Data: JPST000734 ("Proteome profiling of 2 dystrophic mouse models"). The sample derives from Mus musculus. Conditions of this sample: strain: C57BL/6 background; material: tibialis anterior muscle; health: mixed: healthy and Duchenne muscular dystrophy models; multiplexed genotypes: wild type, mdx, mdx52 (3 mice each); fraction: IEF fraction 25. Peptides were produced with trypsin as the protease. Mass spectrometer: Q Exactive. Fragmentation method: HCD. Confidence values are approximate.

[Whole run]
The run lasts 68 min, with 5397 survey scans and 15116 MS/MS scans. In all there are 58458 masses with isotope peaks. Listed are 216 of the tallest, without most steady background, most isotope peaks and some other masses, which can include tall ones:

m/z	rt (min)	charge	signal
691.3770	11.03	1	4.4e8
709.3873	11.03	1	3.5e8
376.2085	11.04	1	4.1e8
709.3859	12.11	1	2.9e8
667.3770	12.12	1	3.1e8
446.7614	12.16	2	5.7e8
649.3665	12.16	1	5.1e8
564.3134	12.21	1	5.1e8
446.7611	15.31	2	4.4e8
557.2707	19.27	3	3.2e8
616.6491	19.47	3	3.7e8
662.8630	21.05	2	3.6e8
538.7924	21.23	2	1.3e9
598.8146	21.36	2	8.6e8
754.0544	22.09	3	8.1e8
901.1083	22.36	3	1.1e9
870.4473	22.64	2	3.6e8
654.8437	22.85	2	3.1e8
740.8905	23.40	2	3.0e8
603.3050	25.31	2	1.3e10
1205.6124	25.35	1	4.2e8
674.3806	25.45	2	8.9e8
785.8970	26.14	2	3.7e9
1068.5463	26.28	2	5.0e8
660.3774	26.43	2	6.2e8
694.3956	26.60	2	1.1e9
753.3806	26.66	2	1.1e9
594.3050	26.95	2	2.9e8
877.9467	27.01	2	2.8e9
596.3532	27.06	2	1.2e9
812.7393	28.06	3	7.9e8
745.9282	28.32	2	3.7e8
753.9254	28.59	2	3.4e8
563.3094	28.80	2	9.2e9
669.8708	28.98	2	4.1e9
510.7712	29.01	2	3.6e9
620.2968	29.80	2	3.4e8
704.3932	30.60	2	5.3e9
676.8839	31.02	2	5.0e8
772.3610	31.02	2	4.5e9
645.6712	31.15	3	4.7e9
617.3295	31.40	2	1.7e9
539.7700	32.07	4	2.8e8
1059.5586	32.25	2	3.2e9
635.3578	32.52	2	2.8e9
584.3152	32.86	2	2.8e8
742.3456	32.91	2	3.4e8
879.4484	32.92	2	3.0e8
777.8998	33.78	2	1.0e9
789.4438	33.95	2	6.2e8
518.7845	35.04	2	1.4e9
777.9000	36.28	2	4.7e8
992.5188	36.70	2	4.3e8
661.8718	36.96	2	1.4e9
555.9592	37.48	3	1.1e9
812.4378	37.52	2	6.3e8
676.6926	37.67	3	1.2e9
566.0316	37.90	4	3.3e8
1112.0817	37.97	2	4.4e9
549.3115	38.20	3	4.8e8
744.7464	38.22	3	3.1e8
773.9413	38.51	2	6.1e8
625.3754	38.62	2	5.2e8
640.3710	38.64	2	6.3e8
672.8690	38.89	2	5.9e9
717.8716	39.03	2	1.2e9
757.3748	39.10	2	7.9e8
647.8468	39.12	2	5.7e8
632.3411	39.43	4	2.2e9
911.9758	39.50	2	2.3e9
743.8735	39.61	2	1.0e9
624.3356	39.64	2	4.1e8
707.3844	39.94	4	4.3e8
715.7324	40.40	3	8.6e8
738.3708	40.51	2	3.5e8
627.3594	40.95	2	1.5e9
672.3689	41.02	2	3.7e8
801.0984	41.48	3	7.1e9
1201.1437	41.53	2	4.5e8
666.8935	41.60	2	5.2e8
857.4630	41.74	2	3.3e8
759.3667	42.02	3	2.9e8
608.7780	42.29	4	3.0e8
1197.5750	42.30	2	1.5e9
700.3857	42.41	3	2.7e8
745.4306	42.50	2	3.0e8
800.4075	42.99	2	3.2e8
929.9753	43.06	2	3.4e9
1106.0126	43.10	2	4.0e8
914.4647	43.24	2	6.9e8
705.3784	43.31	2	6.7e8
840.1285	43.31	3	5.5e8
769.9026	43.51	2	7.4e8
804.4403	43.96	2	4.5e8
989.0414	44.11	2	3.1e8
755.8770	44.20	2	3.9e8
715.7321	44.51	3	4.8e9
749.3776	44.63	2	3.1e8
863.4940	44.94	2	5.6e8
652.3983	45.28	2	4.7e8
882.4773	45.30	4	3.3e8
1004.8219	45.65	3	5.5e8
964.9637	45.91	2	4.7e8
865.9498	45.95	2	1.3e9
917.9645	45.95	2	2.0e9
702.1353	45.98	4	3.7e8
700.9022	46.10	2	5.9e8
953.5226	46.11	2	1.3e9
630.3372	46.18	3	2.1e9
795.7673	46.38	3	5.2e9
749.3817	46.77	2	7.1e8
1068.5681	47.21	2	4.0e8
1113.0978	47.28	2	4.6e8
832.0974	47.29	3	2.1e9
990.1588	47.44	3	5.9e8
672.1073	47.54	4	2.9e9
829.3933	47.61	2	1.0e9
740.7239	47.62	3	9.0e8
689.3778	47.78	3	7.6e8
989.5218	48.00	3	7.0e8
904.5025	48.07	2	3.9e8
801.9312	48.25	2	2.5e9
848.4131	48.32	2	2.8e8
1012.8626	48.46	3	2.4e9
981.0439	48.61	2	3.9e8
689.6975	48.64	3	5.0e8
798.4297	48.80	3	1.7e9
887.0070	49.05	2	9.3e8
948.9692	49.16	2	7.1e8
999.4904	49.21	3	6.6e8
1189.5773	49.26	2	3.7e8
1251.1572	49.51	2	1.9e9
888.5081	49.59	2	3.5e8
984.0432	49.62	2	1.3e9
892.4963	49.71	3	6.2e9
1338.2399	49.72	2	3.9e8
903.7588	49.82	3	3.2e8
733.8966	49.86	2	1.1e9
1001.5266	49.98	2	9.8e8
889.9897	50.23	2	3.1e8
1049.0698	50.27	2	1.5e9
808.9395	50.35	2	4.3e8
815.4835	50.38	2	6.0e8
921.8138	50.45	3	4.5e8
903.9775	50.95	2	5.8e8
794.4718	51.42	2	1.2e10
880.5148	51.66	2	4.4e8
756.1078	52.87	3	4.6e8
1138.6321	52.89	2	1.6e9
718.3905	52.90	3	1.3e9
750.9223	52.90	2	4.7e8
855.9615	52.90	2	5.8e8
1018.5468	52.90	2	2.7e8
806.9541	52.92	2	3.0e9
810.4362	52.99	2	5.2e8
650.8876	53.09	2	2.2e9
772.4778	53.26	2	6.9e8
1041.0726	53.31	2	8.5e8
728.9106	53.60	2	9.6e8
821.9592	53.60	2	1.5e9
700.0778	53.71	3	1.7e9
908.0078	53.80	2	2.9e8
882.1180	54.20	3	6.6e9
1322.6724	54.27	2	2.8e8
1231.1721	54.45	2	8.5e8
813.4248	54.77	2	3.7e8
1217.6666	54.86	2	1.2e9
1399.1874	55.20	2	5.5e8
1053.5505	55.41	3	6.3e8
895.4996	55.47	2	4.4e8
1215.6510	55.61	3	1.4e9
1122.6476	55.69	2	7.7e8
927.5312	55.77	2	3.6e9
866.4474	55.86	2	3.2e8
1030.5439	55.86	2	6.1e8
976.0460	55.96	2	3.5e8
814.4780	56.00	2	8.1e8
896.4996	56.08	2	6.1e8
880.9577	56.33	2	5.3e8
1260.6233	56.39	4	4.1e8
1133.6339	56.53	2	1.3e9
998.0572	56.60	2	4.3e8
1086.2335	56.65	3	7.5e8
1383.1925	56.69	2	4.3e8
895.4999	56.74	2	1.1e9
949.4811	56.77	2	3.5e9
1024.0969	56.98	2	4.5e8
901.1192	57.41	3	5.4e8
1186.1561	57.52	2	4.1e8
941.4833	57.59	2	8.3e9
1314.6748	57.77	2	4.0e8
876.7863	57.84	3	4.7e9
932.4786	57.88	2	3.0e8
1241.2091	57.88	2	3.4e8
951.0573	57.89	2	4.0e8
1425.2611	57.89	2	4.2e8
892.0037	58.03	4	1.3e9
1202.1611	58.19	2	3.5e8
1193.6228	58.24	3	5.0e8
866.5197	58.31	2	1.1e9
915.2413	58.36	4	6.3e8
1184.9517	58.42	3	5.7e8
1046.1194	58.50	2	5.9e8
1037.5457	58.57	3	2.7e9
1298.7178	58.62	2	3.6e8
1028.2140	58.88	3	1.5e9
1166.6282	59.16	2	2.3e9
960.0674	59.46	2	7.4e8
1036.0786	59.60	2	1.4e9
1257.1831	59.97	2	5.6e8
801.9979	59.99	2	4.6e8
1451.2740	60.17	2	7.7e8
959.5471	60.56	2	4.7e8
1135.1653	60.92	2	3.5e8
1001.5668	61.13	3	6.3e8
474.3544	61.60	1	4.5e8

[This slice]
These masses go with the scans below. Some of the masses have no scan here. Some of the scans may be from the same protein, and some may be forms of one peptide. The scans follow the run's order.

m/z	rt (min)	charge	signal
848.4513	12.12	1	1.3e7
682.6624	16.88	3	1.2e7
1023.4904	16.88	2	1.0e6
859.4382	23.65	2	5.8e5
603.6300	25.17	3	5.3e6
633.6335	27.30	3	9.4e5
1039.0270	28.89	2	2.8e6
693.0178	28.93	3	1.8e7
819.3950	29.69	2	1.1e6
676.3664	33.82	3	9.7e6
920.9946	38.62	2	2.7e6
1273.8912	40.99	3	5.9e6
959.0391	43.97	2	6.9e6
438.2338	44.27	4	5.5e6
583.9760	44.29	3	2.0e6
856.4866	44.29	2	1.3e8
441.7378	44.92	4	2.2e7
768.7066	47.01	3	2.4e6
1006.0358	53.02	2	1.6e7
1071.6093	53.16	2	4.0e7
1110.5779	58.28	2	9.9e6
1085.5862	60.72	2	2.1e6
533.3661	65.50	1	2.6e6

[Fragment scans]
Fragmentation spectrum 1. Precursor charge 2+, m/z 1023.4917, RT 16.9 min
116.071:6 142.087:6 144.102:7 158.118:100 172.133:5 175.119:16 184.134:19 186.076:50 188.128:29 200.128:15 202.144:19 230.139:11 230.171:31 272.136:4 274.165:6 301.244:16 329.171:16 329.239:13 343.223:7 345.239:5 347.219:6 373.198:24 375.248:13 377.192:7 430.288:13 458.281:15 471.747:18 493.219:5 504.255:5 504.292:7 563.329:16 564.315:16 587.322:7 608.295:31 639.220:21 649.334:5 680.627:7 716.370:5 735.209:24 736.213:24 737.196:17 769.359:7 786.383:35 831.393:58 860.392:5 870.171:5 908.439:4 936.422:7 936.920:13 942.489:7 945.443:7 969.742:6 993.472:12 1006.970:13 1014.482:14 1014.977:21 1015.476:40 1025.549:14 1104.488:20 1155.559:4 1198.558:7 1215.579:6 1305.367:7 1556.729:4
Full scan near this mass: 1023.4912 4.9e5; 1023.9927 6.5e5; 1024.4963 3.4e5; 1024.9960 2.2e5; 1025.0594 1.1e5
Fragment ions: 175.119 y1; 230.171 tag ion; 272.136 y2-NH3; 301.244 a1; 329.239 b1; 430.288 a2; 458.281 b2; 471.747 y10++; 587.322 b3; 608.295 y13++; 716.370 b4; 769.359 y9-NH3; 786.383 y9; 831.393 b5; 942.489 y10; 1014.482 precursor-H2O++; 1014.977 precursor-NH3++; 1015.476 precursor-NH3++ isotope; 1104.488 b8; 1198.558 y13-NH3; 1215.579 y13
Peptide call: [+229.1629]-VEEEDTGDRPGASGAGNR (good, 90%)
From: a variant or close relative of EH domain-binding protein 1-like protein 1 (Ehbp1l1, Q99MS7)

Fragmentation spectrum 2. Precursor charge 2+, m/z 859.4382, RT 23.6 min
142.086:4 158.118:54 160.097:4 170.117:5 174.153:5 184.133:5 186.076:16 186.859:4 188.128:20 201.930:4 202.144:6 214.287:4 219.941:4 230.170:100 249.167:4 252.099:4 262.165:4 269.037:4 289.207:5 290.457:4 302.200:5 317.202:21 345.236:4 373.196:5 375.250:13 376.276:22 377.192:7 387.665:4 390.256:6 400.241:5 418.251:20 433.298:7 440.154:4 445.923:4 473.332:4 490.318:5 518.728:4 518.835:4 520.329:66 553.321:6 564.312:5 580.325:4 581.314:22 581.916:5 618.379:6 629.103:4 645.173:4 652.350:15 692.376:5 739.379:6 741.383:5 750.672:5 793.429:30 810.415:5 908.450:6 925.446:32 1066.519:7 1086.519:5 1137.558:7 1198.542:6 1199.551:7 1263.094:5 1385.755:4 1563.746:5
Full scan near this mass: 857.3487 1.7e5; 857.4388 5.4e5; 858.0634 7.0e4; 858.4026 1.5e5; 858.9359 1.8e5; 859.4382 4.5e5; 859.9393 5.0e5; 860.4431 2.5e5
Fragment ions: 230.170 tag ion; 289.207 a1; 317.202 b1; 376.276 y1; 390.256 a2; 400.241 b2-H2O; 418.251 b2; 433.298 y2; 520.329 y3; 553.321 a3; 581.314 b3; 652.350 b4; 692.376 y5; 739.379 b5; 793.429 y6; 810.415 b6; 908.450 y7; 925.446 b7; 1066.519 y9; 1137.558 y10; 1198.542 b10; 1199.551 b10 isotope
Peptide call: [+229.1629]-STYASADTGDSGK[+229.1629] (firm, 99%)
From: Myosin-6 (Myh6, Q02566)

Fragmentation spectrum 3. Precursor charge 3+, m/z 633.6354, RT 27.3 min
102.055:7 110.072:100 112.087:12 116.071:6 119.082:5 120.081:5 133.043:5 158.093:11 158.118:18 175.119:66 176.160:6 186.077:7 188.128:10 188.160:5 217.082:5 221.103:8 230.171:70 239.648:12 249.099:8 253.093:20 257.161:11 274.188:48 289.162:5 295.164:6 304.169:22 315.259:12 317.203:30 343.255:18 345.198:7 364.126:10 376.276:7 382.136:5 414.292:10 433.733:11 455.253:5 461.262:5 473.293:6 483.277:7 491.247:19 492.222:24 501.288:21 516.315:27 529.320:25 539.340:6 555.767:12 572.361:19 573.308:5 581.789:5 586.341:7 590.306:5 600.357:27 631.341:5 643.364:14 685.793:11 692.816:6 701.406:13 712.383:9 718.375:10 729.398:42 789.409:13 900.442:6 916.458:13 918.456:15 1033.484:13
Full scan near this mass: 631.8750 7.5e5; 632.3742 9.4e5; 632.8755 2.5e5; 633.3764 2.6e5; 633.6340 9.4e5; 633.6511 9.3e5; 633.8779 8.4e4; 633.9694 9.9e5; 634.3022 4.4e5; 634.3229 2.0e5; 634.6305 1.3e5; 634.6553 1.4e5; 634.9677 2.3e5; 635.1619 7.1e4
Fragment ions: 102.055 E immonium; 112.087 R-NH3 immonium; 120.081 F immonium; 133.043 C(cam) immonium; 158.093 y1-NH3; 175.119 y1; 230.171 tag ion; 239.648 y3++; 295.164 y4-H2O++; 304.169 y4++; 315.259 a1; 343.255 b1; 414.292 b2; 461.262 y3-NH3; 492.222 y7++; 529.320 b3; 586.341 b4; 590.306 y4-NH3; 643.364 b5; 685.793 y12++; 712.383 b6-H2O; 916.458 b8
Peptide call: [+229.1629]-LADGGSADTC[+57.0215]DEFRR (firm, 99%)
From: Ankyrin repeat domain-containing protein 2 (Ankrd2, Q9WV06)

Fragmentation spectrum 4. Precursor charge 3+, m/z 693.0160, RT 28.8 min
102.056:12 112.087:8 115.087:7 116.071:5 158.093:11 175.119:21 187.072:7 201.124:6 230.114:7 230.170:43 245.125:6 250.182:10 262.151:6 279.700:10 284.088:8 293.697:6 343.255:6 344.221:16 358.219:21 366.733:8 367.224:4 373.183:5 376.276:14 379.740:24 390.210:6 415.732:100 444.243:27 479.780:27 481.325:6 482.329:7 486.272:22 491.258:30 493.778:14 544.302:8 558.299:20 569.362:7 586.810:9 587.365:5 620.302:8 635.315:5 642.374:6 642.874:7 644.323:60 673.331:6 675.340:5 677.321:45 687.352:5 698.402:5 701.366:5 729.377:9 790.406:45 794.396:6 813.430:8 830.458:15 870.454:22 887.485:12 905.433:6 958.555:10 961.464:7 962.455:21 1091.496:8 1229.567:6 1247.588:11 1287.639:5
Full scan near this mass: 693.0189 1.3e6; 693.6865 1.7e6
Fragment ions: 102.056 E immonium; 112.087 R-NH3 immonium; 158.093 y1-NH3; 175.119 y1; 187.072 internal EG; 230.114 internal TQ; 230.170 tag ion; 245.125 y2-NH3; 250.182 b2++; 262.151 y2; 293.697 b3++; 343.255 b1; 358.219 b4++; 373.183 y3-NH3; 390.210 y3; 415.732 b5++; 444.243 b6++; 482.329 b2-NH3; 491.258 y4; 493.778 b7++; 558.299 b8++; 569.362 b3-NH3; 586.810 b9++; 620.302 y5; 635.315 b10-H2O++; 644.323 b10++; 677.321 y6; 698.402 b4-NH3; 729.377 b12++; 790.406 y7; 813.430 b5-NH3; 830.458 b5; 870.454 b6-NH3; 887.485 b6; 905.433 y8; 962.455 y9; 1091.496 y10; 1229.567 y12-H2O; 1247.588 y12; 1287.639 b10
Peptide call: [+229.1629]-LRSEDGVEGDLGETQSR (firm, 99%)
From: AHNAK nucleoprotein (Ahnak, E9Q616)

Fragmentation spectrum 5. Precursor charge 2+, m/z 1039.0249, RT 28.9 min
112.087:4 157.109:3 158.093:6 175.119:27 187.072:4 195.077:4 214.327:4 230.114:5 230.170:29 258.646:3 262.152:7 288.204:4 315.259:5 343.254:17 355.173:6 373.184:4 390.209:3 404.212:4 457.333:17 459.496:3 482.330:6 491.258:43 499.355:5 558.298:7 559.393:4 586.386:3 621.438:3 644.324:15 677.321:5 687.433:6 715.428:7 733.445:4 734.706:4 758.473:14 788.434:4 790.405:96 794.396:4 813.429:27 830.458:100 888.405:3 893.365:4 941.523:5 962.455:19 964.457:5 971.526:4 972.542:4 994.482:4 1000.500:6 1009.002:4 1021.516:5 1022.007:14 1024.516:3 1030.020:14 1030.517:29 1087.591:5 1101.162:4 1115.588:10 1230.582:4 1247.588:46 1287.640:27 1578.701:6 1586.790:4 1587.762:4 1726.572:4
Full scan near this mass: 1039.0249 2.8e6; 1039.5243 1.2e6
Same neutral mass as scan 4, in a different charge state and at about the same time. The peaks in common include scan 4's y1, y2, y3, y4, y6, y7, y9 and y12.
Fragment ions: 112.087 R-NH3 immonium; 157.109 y1-H2O; 158.093 y1-NH3; 175.119 y1; 187.072 internal EG; 230.114 internal TQ; 230.170 tag ion; 262.152 y2; 315.259 a1; 343.254 b1; 373.184 y3-NH3; 390.209 y3; 482.330 b2-NH3; 491.258 y4; 499.355 b2; 558.298 b8++; 586.386 b3; 644.324 b10++; 677.321 y6; 687.433 a4; 715.428 b4; 790.405 y7; 813.429 b5-NH3; 830.458 b5; 888.405 y8-NH3; 962.455 y9; 1030.020 precursor-H2O++; 1030.517 precursor-NH3++; 1087.591 a8; 1115.588 b8; 1247.588 y12; 1287.640 b10; 1578.701 y15; 1586.790 b13
Peptide call: [+229.1629]-LRSEDGVEGDLGETQSR (firm, 99%)
From: AHNAK nucleoprotein (Ahnak, E9Q616)

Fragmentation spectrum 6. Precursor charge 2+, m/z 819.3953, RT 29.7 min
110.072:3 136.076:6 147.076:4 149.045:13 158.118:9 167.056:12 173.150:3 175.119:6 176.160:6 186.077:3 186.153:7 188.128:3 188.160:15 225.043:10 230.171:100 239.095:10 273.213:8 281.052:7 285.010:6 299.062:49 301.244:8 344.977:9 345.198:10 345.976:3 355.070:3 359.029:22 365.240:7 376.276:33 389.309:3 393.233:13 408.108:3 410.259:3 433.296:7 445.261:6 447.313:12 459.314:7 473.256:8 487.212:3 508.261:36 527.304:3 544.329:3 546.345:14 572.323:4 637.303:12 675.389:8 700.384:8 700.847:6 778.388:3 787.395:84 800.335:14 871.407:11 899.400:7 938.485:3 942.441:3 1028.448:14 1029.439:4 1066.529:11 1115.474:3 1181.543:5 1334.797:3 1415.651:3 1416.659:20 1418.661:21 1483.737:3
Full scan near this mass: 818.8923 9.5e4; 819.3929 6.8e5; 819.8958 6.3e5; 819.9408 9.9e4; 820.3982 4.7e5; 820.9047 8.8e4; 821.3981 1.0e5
Fragment ions: 136.076 Y immonium; 230.171 tag ion; 365.240 a1; 376.276 y1; 393.233 b1; 459.314 y2-CH4SO; 508.261 b2; 546.345 y3-CH4SO; 637.303 b3; 675.389 y4-CH4SO; 787.395 precursor-CH4SO++; 800.335 b4; 871.407 a5; 899.400 b5; 1028.448 b6; 1066.529 y7-CH4SO; 1115.474 b7
Peptide call: [+229.1629]-YDEM[+31.9898]VESM[+15.9949]K[+229.1629] (good, 90%)
From: 14-3-3 protein epsilon (Ywhae, P62259)

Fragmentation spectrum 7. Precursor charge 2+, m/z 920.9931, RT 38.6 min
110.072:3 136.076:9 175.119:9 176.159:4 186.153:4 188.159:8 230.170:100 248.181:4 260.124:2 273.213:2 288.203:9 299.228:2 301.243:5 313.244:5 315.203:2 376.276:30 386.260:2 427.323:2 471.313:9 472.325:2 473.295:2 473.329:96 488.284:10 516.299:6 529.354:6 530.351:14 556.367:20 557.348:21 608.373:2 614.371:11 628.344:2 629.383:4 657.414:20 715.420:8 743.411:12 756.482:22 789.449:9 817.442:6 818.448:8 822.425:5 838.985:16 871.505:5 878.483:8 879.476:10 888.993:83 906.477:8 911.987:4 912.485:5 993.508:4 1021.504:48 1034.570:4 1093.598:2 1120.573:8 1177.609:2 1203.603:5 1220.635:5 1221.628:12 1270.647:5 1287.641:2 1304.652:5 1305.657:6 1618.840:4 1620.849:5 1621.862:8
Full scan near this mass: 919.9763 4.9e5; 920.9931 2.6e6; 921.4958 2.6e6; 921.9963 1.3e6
Fragment ions: 136.076 Y immonium; 230.170 tag ion; 301.243 a1; 376.276 y1; 473.329 y2; 529.354 a2; 556.367 y3-CH4SO; 557.348 b2; 614.371 b3; 657.414 y4-CH4SO; 715.420 a4; 743.411 b4; 756.482 y5-CH4SO; 871.505 y6-CH4SO; 878.483 a5; 888.993 precursor-CH4SO++; 906.477 b5; 911.987 precursor-H2O++; 912.485 precursor-NH3++; 993.508 a6; 1021.504 b6; 1034.570 y7-CH4SO; 1120.573 b7; 1203.603 b8-H2O; 1220.635 y9-CH4SO; 1221.628 b8; 1304.652 b9-CH4SO; 1305.657 b9-CH4SO isotope
Peptide call: [+229.1629]-VK[+100.0160]GEYDVTM[+15.9949]PK[+229.1629] (good, 90%)
From: AHNAK nucleoprotein (Ahnak, E9Q616)

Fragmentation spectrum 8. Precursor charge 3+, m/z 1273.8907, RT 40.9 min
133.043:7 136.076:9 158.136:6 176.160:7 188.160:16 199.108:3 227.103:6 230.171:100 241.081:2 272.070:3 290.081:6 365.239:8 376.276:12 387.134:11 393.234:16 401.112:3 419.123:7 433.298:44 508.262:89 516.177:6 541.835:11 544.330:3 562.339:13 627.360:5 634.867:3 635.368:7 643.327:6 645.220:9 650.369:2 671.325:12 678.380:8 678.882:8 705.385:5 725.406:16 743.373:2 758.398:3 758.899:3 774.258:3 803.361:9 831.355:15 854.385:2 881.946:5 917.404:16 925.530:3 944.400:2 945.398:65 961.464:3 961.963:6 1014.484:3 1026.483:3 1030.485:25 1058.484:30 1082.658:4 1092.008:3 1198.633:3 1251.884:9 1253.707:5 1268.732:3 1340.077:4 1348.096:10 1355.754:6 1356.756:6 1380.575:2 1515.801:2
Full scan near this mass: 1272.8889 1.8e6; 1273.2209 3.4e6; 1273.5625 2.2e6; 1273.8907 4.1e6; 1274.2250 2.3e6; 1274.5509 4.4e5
Fragment ions: 133.043 C(cam) immonium; 136.076 Y immonium; 199.108 internal PE-CO; 227.103 internal PE; 230.171 tag ion; 272.070 internal EC[+57.0215]-H2O; 290.081 internal EC[+57.0215]; 365.239 a1; 376.276 y1; 387.134 internal PEC[+57.0215]; 393.234 b1; 401.112 internal EC[+57.0215]E-H2O; 419.123 internal EC[+57.0215]E; 433.298 y2; 508.262 b2; 516.177 internal PEC[+57.0215]E; 541.835 y5++; 544.330 y3-H2O; 562.339 y3; 634.867 y7++; 635.368 y7++ isotope; 643.327 a3; 645.220 internal PEC[+57.0215]EE; 650.369 internal EK[+229.1629]Y; 671.325 b3; 678.380 y8++; 678.882 y8++ isotope; 725.406 y4; 758.398 y9++; 758.899 y9++ isotope; 774.258 internal PEC[+57.0215]EEE; 803.361 a4; 831.355 b4; 917.404 a5; 945.398 b5; 1030.485 a6; 1058.484 b6; 1082.658 y5; 1268.732 y7; 1355.754 y8; 1356.756 y8 isotope; 1515.801 y9
Peptide call: [+229.1629]-YDYC[+57.0215]NIPEC[+57.0215]EEEC[+57.0215]M[+15.9949]YC[+57.0215]SGEK[+229.1629]YEGK[+229.1629] with an M+3 precursor (good, 90%) / [+229.1629]-YDYC[+57.0215]NIP[+15.9949]EC[+57.0215]EEEC[+57.0215]MYC[+57.0215]SGEK[+229.1629]YEGK[+229.1629] with an M+3 precursor (speculative, 10%)
Too few site-determining ions to place the modification firmly.
From: Plasminogen (Plg, P20918)

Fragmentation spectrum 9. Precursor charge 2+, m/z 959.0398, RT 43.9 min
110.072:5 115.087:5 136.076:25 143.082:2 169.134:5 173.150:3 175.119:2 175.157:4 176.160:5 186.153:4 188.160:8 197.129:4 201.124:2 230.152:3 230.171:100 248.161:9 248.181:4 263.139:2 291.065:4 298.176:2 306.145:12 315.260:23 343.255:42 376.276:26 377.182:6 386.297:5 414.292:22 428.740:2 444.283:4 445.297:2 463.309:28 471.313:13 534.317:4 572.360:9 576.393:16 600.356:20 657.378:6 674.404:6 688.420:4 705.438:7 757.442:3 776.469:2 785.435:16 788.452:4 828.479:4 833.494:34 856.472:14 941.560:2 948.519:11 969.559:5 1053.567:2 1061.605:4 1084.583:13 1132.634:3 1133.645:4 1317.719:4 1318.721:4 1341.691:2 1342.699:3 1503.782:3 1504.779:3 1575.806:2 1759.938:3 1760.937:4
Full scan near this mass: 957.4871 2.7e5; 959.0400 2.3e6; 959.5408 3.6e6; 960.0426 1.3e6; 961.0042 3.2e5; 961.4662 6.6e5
Fragment ions: 201.124 internal LS; 230.171 tag ion; 315.260 a1; 343.255 b1; 376.276 y1; 386.297 a2; 414.292 b2; 445.297 y2-H2O; 463.309 y2; 471.313 b3; 572.360 a4; 576.393 y3; 600.356 b4; 657.378 b5; 705.438 y4; 757.442 a6; 776.469 y5; 785.435 b6; 828.479 a7; 833.494 y6; 856.472 b7; 941.560 a8; 948.519 y7; 969.559 b8; 1061.605 y8; 1084.583 b9; 1132.634 y9; 1133.645 y9 isotope; 1317.719 y11; 1318.721 y11 isotope; 1341.691 b12; 1503.782 y13; 1504.779 y13 isotope
Peptide call: [+229.1629]-LAGEGQAIDGAELSK[+229.1629] (firm, 99%)
From: WD repeat-containing protein 37 (Wdr37, Q8CBE3)

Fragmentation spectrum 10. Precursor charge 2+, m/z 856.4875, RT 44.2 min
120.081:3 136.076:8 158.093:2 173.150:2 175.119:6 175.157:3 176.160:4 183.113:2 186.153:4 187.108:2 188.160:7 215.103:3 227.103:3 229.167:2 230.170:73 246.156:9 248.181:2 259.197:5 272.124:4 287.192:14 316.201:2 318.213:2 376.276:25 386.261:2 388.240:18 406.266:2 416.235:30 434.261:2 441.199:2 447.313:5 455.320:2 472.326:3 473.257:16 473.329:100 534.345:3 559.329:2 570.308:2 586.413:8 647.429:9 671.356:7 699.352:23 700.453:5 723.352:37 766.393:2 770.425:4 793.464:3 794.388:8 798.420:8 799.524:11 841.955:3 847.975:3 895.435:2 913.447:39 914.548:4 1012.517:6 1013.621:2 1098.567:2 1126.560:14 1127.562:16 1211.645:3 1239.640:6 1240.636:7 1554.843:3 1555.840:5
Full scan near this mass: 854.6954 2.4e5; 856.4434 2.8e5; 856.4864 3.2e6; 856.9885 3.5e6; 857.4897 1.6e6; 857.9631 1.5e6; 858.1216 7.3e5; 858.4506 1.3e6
Fragment ions: 187.108 internal VD-CO; 215.103 internal VD; 227.103 internal PE; 230.170 tag ion; 259.197 a1; 287.192 b1; 376.276 y1; 388.240 a2; 416.235 b2; 441.199 internal PEVD; 455.320 y2-H2O; 473.257 b3; 473.329 y2; 570.308 b4; 586.413 y3; 671.356 a5; 699.352 b5; 700.453 y4; 770.425 a6; 798.420 b6; 799.524 y5; 847.975 precursor-NH3++; 895.435 b7-H2O; 913.447 b7; 914.548 y6; 1012.517 b8; 1013.621 y7; 1098.567 a9; 1126.560 b9; 1127.562 b9 isotope; 1211.645 a10; 1239.640 b10; 1240.636 b10 isotope
Peptide call: [+229.1629]-GEGPEVDVNLPK[+229.1629] (firm, 99%)
From: AHNAK nucleoprotein (Ahnak, E9Q616)

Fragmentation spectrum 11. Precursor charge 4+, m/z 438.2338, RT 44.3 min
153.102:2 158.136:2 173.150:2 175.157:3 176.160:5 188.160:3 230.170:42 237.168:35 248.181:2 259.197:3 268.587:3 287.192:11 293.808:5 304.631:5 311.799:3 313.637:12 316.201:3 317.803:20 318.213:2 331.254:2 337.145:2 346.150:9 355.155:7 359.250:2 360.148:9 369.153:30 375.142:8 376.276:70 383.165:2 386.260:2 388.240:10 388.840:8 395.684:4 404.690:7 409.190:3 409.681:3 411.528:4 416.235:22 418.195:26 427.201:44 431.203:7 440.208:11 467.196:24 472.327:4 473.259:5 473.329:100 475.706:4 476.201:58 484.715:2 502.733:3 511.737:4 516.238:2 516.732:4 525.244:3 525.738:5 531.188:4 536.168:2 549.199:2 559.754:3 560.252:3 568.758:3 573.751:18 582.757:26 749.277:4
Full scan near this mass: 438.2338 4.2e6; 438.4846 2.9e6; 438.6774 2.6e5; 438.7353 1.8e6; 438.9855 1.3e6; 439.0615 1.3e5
Fragment ions: 230.170 tag ion; 237.168 y2++; 259.197 a1; 287.192 b1; 359.250 y1-NH3; 376.276 y1; 388.240 a2; 416.235 b2; 473.259 b3; 473.329 y2
Peptide call: [+229.1629]-GEGPEVDVNLPK[+229.1629] and a calcium ion in place of two protons (+37.947 Da), position not fixed by the fragments (tentative, 40%)
From: AHNAK nucleoprotein (Ahnak, E9Q616), if the peptide is right

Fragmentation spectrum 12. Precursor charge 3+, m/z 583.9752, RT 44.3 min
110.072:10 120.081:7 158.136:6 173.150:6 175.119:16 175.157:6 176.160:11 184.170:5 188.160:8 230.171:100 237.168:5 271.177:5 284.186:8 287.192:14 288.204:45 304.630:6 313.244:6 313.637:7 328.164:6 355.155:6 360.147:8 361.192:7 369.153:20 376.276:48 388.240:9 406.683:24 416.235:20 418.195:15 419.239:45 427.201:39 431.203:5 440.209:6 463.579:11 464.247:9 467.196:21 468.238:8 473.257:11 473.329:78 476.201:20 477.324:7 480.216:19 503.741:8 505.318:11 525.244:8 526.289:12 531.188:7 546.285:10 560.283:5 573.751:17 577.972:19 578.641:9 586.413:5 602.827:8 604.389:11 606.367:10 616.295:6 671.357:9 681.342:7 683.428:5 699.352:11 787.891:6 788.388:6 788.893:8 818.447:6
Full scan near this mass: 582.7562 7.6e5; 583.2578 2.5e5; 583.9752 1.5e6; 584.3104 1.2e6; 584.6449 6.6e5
Compared with scan 10, this peptide measures about 37.94 Da heavier. The peaks in common include that scan's b1, b2, b3, b5, y1, y2 and y3.
Fragment ions: 230.171 tag ion; 237.168 y2++; 287.192 b1; 376.276 y1; 388.240 a2; 416.235 b2; 468.238 y6-NH3++; 473.257 b3; 473.329 y2; 526.289 y7++; 577.972 precursor-H2O+++; 586.413 y3; 671.357 a5; 681.342 b5-H2O; 683.428 y4-NH3; 699.352 b5
Peptide call: [+229.1629]-GEGPEVDVNLPK[+229.1629] + a calcium ion in place of two protons (+37.947 Da) (site open) (good, 90%)
From: AHNAK nucleoprotein (Ahnak, E9Q616)

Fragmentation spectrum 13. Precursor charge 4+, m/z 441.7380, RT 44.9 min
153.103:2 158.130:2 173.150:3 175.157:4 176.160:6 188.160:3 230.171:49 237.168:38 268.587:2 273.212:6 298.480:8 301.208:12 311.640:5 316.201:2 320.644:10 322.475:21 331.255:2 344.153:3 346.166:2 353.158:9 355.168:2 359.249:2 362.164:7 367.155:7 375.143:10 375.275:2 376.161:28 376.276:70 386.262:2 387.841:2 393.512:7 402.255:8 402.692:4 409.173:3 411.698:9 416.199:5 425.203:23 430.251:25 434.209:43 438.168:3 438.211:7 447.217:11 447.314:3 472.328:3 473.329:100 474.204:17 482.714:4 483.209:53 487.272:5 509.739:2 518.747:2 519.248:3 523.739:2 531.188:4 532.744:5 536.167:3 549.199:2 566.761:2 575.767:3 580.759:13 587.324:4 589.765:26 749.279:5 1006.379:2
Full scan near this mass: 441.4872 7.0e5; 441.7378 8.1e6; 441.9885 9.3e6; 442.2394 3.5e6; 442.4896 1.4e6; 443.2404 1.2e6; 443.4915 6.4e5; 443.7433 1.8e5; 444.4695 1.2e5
Fragment ions: 230.171 tag ion; 237.168 y2++; 273.212 a1; 301.208 b1; 359.249 y1-NH3; 376.276 y1; 402.255 a2; 430.251 b2; 473.329 y2; 487.272 b3
Peptide call: [+229.1629]-AEGPEVDVNLPK[+229.1629] with a calcium ion in place of two protons (+37.947 Da) (unlocalised) (tentative, 40%)
From: AHNAK nucleoprotein (Ahnak, E9Q616), if the peptide is right

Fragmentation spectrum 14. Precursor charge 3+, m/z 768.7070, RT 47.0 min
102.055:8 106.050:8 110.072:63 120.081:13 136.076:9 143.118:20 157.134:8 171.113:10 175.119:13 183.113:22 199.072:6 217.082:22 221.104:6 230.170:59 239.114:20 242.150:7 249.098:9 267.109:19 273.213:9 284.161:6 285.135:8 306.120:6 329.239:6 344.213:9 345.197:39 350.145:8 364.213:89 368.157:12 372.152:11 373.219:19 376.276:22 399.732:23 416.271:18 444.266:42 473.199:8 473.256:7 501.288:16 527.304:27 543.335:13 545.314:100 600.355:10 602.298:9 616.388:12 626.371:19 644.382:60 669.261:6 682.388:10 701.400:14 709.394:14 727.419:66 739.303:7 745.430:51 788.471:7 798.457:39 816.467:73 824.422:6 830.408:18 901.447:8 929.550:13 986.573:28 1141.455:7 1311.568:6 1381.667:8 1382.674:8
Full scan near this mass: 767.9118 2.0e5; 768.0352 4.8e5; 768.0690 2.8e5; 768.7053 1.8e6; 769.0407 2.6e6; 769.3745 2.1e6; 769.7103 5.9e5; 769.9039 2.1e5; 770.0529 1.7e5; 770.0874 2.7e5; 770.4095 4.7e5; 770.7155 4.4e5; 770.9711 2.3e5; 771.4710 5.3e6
Fragment ions: 102.055 E immonium; 106.050 y1; 110.072 H immonium; 120.081 F immonium; 143.118 internal IG-CO; 171.113 internal IG; 217.082 y2-H2O; 221.104 internal TH-H2O; 230.170 tag ion; 239.114 internal TH; 242.150 internal AIG; 249.098 internal HE-H2O; 267.109 internal HE; 285.135 internal FH; 345.197 b1; 350.145 internal HET-H2O; 368.157 internal HET; 372.152 y3; 416.271 a2; 444.266 b2; 473.199 y4; 527.304 b3-H2O; 545.314 b3; 616.388 a4; 626.371 b4-H2O; 644.382 b4; 727.419 b5-H2O; 739.303 y6; 745.430 b5; 788.471 a6; 798.457 b6-H2O; 816.467 b6; 929.550 b7; 986.573 b8; 1141.455 y10-CH4SO; 1311.568 y12-CH4SO
Peptide call: [+229.1629]-DVTVTAIGIGDM[+15.9949]FHETHES (firm, 99%)
From: Collagen alpha-2(VI) chain (Col6a2, Q02788)

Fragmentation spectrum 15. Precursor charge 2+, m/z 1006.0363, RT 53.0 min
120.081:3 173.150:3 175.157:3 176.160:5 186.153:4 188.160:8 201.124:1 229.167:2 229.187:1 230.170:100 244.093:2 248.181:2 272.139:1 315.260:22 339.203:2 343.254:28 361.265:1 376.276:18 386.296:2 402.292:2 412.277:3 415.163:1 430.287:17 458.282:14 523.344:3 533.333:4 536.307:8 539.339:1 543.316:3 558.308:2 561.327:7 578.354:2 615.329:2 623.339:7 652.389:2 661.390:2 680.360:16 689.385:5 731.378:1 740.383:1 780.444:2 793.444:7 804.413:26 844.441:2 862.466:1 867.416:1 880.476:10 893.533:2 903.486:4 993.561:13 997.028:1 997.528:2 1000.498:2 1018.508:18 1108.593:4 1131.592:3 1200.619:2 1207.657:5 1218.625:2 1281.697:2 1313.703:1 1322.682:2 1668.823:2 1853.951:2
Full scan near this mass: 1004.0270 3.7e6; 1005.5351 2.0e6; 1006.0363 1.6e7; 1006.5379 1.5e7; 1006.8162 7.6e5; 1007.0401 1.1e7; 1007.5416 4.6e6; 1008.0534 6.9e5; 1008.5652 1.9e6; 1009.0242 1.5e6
Fragment ions: 201.124 internal LS; 230.170 tag ion; 244.093 internal QD; 315.260 a1; 343.254 b1; 376.276 y1; 402.292 a2; 412.277 b2-H2O; 430.287 b2; 533.333 a3; 536.307 y2; 543.316 b3-H2O; 561.327 b3; 623.339 y3; 661.390 a4; 680.360 y4; 689.385 b4; 793.444 y5; 804.413 b5; 862.466 y6-H2O; 880.476 y6; 903.486 b6; 993.561 y7; 997.028 precursor-H2O++; 997.528 precursor-NH3++; 1000.498 b7-H2O; 1018.508 b7; 1108.593 y8; 1131.592 b8; 1200.619 b9-H2O; 1207.657 y9; 1218.625 b9; 1313.703 b10-H2O; 1322.682 y10; 1668.823 y13
Peptide call: [+229.1629]-ISMQDVDLSLGSC[+57.0215]K[+229.1629] (firm, 99%)
From: AHNAK nucleoprotein (Ahnak, E9Q616)

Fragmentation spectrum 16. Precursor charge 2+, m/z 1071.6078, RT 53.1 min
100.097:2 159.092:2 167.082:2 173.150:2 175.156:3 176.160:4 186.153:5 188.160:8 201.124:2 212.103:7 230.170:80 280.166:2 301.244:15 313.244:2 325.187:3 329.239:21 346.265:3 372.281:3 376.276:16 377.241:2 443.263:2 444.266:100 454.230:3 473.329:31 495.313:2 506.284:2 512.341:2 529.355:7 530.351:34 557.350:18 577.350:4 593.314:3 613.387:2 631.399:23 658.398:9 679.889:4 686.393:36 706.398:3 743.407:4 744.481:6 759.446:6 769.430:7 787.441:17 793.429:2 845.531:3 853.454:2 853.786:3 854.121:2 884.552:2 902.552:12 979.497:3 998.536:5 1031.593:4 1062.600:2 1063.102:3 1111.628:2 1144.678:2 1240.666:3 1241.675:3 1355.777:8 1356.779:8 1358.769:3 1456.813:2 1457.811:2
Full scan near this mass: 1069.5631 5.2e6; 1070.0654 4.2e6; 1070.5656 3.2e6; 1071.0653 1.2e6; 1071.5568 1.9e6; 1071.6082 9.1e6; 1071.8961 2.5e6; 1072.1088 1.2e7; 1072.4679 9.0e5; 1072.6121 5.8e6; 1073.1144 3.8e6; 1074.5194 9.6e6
Fragment ions: 212.103 internal PN; 230.170 tag ion; 301.244 a1; 325.187 internal PNL; 329.239 b1; 376.276 y1; 444.266 b2; 454.230 internal PNLE; 473.329 y2; 512.341 y3-H2O; 529.355 a3; 530.351 y3; 557.350 b3; 613.387 y4-H2O; 631.399 y4; 658.398 a4; 686.393 b4; 744.481 y5; 759.446 a5; 769.430 b5-H2O; 787.441 b5; 793.429 y13++; 845.531 y6; 902.552 y7; 998.536 b7; 1031.593 y8; 1062.600 precursor-H2O++; 1063.102 precursor-NH3++; 1111.628 b8; 1144.678 y9; 1240.666 b9; 1241.675 b9 isotope; 1355.777 y11; 1356.779 y11 isotope; 1456.813 y12; 1457.811 y12 isotope
Peptide call: [+229.1629]-VDIETPNLEGTLTGPK[+229.1629] (firm, 99%)
From: AHNAK nucleoprotein (Ahnak, E9Q616)
Likely co-fragmented peptide: [+229.1629]-FESISADQM[+15.9949]TLSWLPPK[+229.1629]DDGGSK[+229.1629], charge 3, m/z 1071.56; its peaks: 506.284 b2; 577.350 y4; 593.314 b3; 706.398 b4; 979.497 b7; 1358.769 y9

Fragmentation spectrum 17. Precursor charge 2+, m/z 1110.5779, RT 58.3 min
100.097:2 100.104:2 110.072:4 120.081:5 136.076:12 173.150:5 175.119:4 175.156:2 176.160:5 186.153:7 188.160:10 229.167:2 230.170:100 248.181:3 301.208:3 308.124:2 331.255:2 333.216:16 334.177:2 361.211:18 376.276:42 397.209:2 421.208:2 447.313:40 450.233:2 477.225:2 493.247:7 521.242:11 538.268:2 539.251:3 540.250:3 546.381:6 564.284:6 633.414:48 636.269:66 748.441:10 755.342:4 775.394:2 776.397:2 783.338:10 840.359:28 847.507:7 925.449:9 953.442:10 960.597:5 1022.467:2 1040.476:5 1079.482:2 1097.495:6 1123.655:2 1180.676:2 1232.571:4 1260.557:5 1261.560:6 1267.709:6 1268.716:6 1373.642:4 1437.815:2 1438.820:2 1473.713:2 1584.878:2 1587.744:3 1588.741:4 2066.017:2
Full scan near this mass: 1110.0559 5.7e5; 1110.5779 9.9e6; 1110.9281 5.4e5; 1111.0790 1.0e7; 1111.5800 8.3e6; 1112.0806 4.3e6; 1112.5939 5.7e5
Fragment ions: 120.081 F immonium; 136.076 Y immonium; 230.170 tag ion; 308.124 internal SGY; 333.216 a1; 334.177 internal GYL; 361.211 b1; 376.276 y1; 421.208 internal ISGY; 447.313 y2; 493.247 a2; 521.242 b2; 546.381 y3; 633.414 y4; 636.269 b3; 748.441 y5; 755.342 a4; 783.338 b4; 840.359 b5; 847.507 y6; 925.449 a6; 953.442 b6; 960.597 y7; 1022.467 b7-H2O; 1040.476 b7; 1079.482 b8-H2O; 1097.495 b8; 1123.655 y8; 1180.676 y9; 1232.571 a9; 1260.557 b9; 1261.560 b9 isotope; 1267.709 y10; 1268.716 y10 isotope; 1373.642 b10; 1437.815 y12; 1438.820 y12 isotope; 1584.878 y13; 1587.744 b12; 1588.741 b12 isotope
Peptide call: [+229.1629]-MC[+57.0215]DFGISGYLVDSVAK[+229.1629] (firm, 99%)
From: Dual specificity mitogen-activated protein kinase kinase 6 (Map2k6, P70236) (or a close relative)

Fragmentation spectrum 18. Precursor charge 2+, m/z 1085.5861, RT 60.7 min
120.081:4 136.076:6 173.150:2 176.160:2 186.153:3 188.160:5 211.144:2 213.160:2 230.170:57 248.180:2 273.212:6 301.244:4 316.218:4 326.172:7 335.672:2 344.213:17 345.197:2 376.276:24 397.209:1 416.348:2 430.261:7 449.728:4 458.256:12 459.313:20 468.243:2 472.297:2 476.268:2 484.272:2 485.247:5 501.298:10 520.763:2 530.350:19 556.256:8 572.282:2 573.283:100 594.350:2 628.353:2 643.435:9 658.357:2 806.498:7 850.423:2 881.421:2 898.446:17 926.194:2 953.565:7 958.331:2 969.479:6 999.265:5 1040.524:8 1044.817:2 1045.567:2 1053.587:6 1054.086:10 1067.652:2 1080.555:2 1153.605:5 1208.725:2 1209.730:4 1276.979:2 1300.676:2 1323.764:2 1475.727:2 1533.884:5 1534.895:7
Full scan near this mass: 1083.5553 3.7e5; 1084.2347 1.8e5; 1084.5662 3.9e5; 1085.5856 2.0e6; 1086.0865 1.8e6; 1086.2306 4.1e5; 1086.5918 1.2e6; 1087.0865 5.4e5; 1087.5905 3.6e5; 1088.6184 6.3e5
Fragment ions: 120.081 F immonium; 136.076 Y immonium; 211.144 internal PL; 230.170 tag ion; 316.218 a1; 326.172 internal DPL; 344.213 b1; 376.276 y1; 397.209 internal PLDA; 430.261 a2; 458.256 b2; 459.313 y2-CH4SO; 468.243 internal PLDAA; 530.350 y3-CH4SO; 556.256 b3-NH3; 573.283 b3; 594.350 y3; 628.353 y9-NH3++; 643.435 y4-CH4SO; 806.498 y5-CH4SO; 881.421 b6-NH3; 898.446 b6; 953.565 y6-CH4SO; 969.479 b7; 1040.524 b8; 1053.587 precursor-CH4SO++; 1054.086 precursor-CH4SO++ isotope; 1153.605 b9; 1208.725 y9-CH4SO; 1300.676 b10; 1533.884 y12-CH4SO; 1534.895 y12-CH4SO isotope
Peptide call: [+229.1629]-NNDPLDAAIFYLAM[+15.9949]K[+229.1629] (firm, 99%)
From: DmX-like protein 1 (Dmxl1, Q6PNC0)

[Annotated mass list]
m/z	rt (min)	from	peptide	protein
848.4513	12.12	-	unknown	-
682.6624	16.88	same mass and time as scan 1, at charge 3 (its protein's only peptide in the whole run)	[+229.1629]-VEEEDTGDRPGASGAGNR	a variant or close relative of Ehbp1l1 (rests on one peptide)
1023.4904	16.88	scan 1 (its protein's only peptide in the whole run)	[+229.1629]-VEEEDTGDRPGASGAGNR	a variant or close relative of Ehbp1l1 (rests on one peptide)
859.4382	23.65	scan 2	[+229.1629]-STYASADTGDSGK[+229.1629]	Myh6
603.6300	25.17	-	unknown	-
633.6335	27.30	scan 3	[+229.1629]-LADGGSADTC[+57.0215]DEFRR	Ankrd2
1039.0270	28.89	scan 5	[+229.1629]-LRSEDGVEGDLGETQSR	Ahnak
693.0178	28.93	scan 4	[+229.1629]-LRSEDGVEGDLGETQSR	Ahnak
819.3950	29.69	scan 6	[+229.1629]-YDEM[+31.9898]VESM[+15.9949]K[+229.1629]	Ywhae
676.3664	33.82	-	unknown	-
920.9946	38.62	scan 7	[+229.1629]-VK[+100.0160]GEYDVTM[+15.9949]PK[+229.1629]	Ahnak
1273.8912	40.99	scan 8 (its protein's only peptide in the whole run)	[+229.1629]-YDYC[+57.0215]NIPEC[+57.0215]EEEC[+57.0215]M[+15.9949]YC[+57.0215]SGEK[+229.1629]YEGK[+229.1629] with an M+3 precursor (site uncertain)	Plg (rests on one peptide)
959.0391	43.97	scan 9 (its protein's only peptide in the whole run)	[+229.1629]-LAGEGQAIDGAELSK[+229.1629]	Wdr37 (rests on one peptide)
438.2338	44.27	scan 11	[+229.1629]-GEGPEVDVNLPK[+229.1629], carrying a calcium ion in place of two protons (+37.947 Da) at an undetermined site (only a guess)	Ahnak, if the peptide is right
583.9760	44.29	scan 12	[+229.1629]-GEGPEVDVNLPK[+229.1629] with a calcium ion in place of two protons (+37.947 Da); the site is not settled	Ahnak
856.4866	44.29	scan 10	[+229.1629]-GEGPEVDVNLPK[+229.1629]	Ahnak
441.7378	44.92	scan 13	[+229.1629]-AEGPEVDVNLPK[+229.1629] + a calcium ion in place of two protons (+37.947 Da) (site open) (only a guess)	Ahnak, if the peptide is right
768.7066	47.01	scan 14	[+229.1629]-DVTVTAIGIGDM[+15.9949]FHETHES	Col6a2
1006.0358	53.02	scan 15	[+229.1629]-ISMQDVDLSLGSC[+57.0215]K[+229.1629]	Ahnak
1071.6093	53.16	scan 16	[+229.1629]-VDIETPNLEGTLTGPK[+229.1629]	Ahnak
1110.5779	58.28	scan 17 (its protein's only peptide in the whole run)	[+229.1629]-MC[+57.0215]DFGISGYLVDSVAK[+229.1629]	Map2k6 (or a close relative) (rests on one peptide)
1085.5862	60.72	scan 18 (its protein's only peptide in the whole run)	[+229.1629]-NNDPLDAAIFYLAM[+15.9949]K[+229.1629]	Dmxl1 (rests on one peptide)
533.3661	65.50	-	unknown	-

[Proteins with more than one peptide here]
- Scans 4, 5, 7, 10, 12, 15 and 16: 5 peptides of AHNAK nucleoprotein (Ahnak, E9Q616). These scans cover residues 134-150, 506-519, 547-562, 959-969 and 2893-2904 of its 5656 residues. Scans 11 and 13 may belong here too.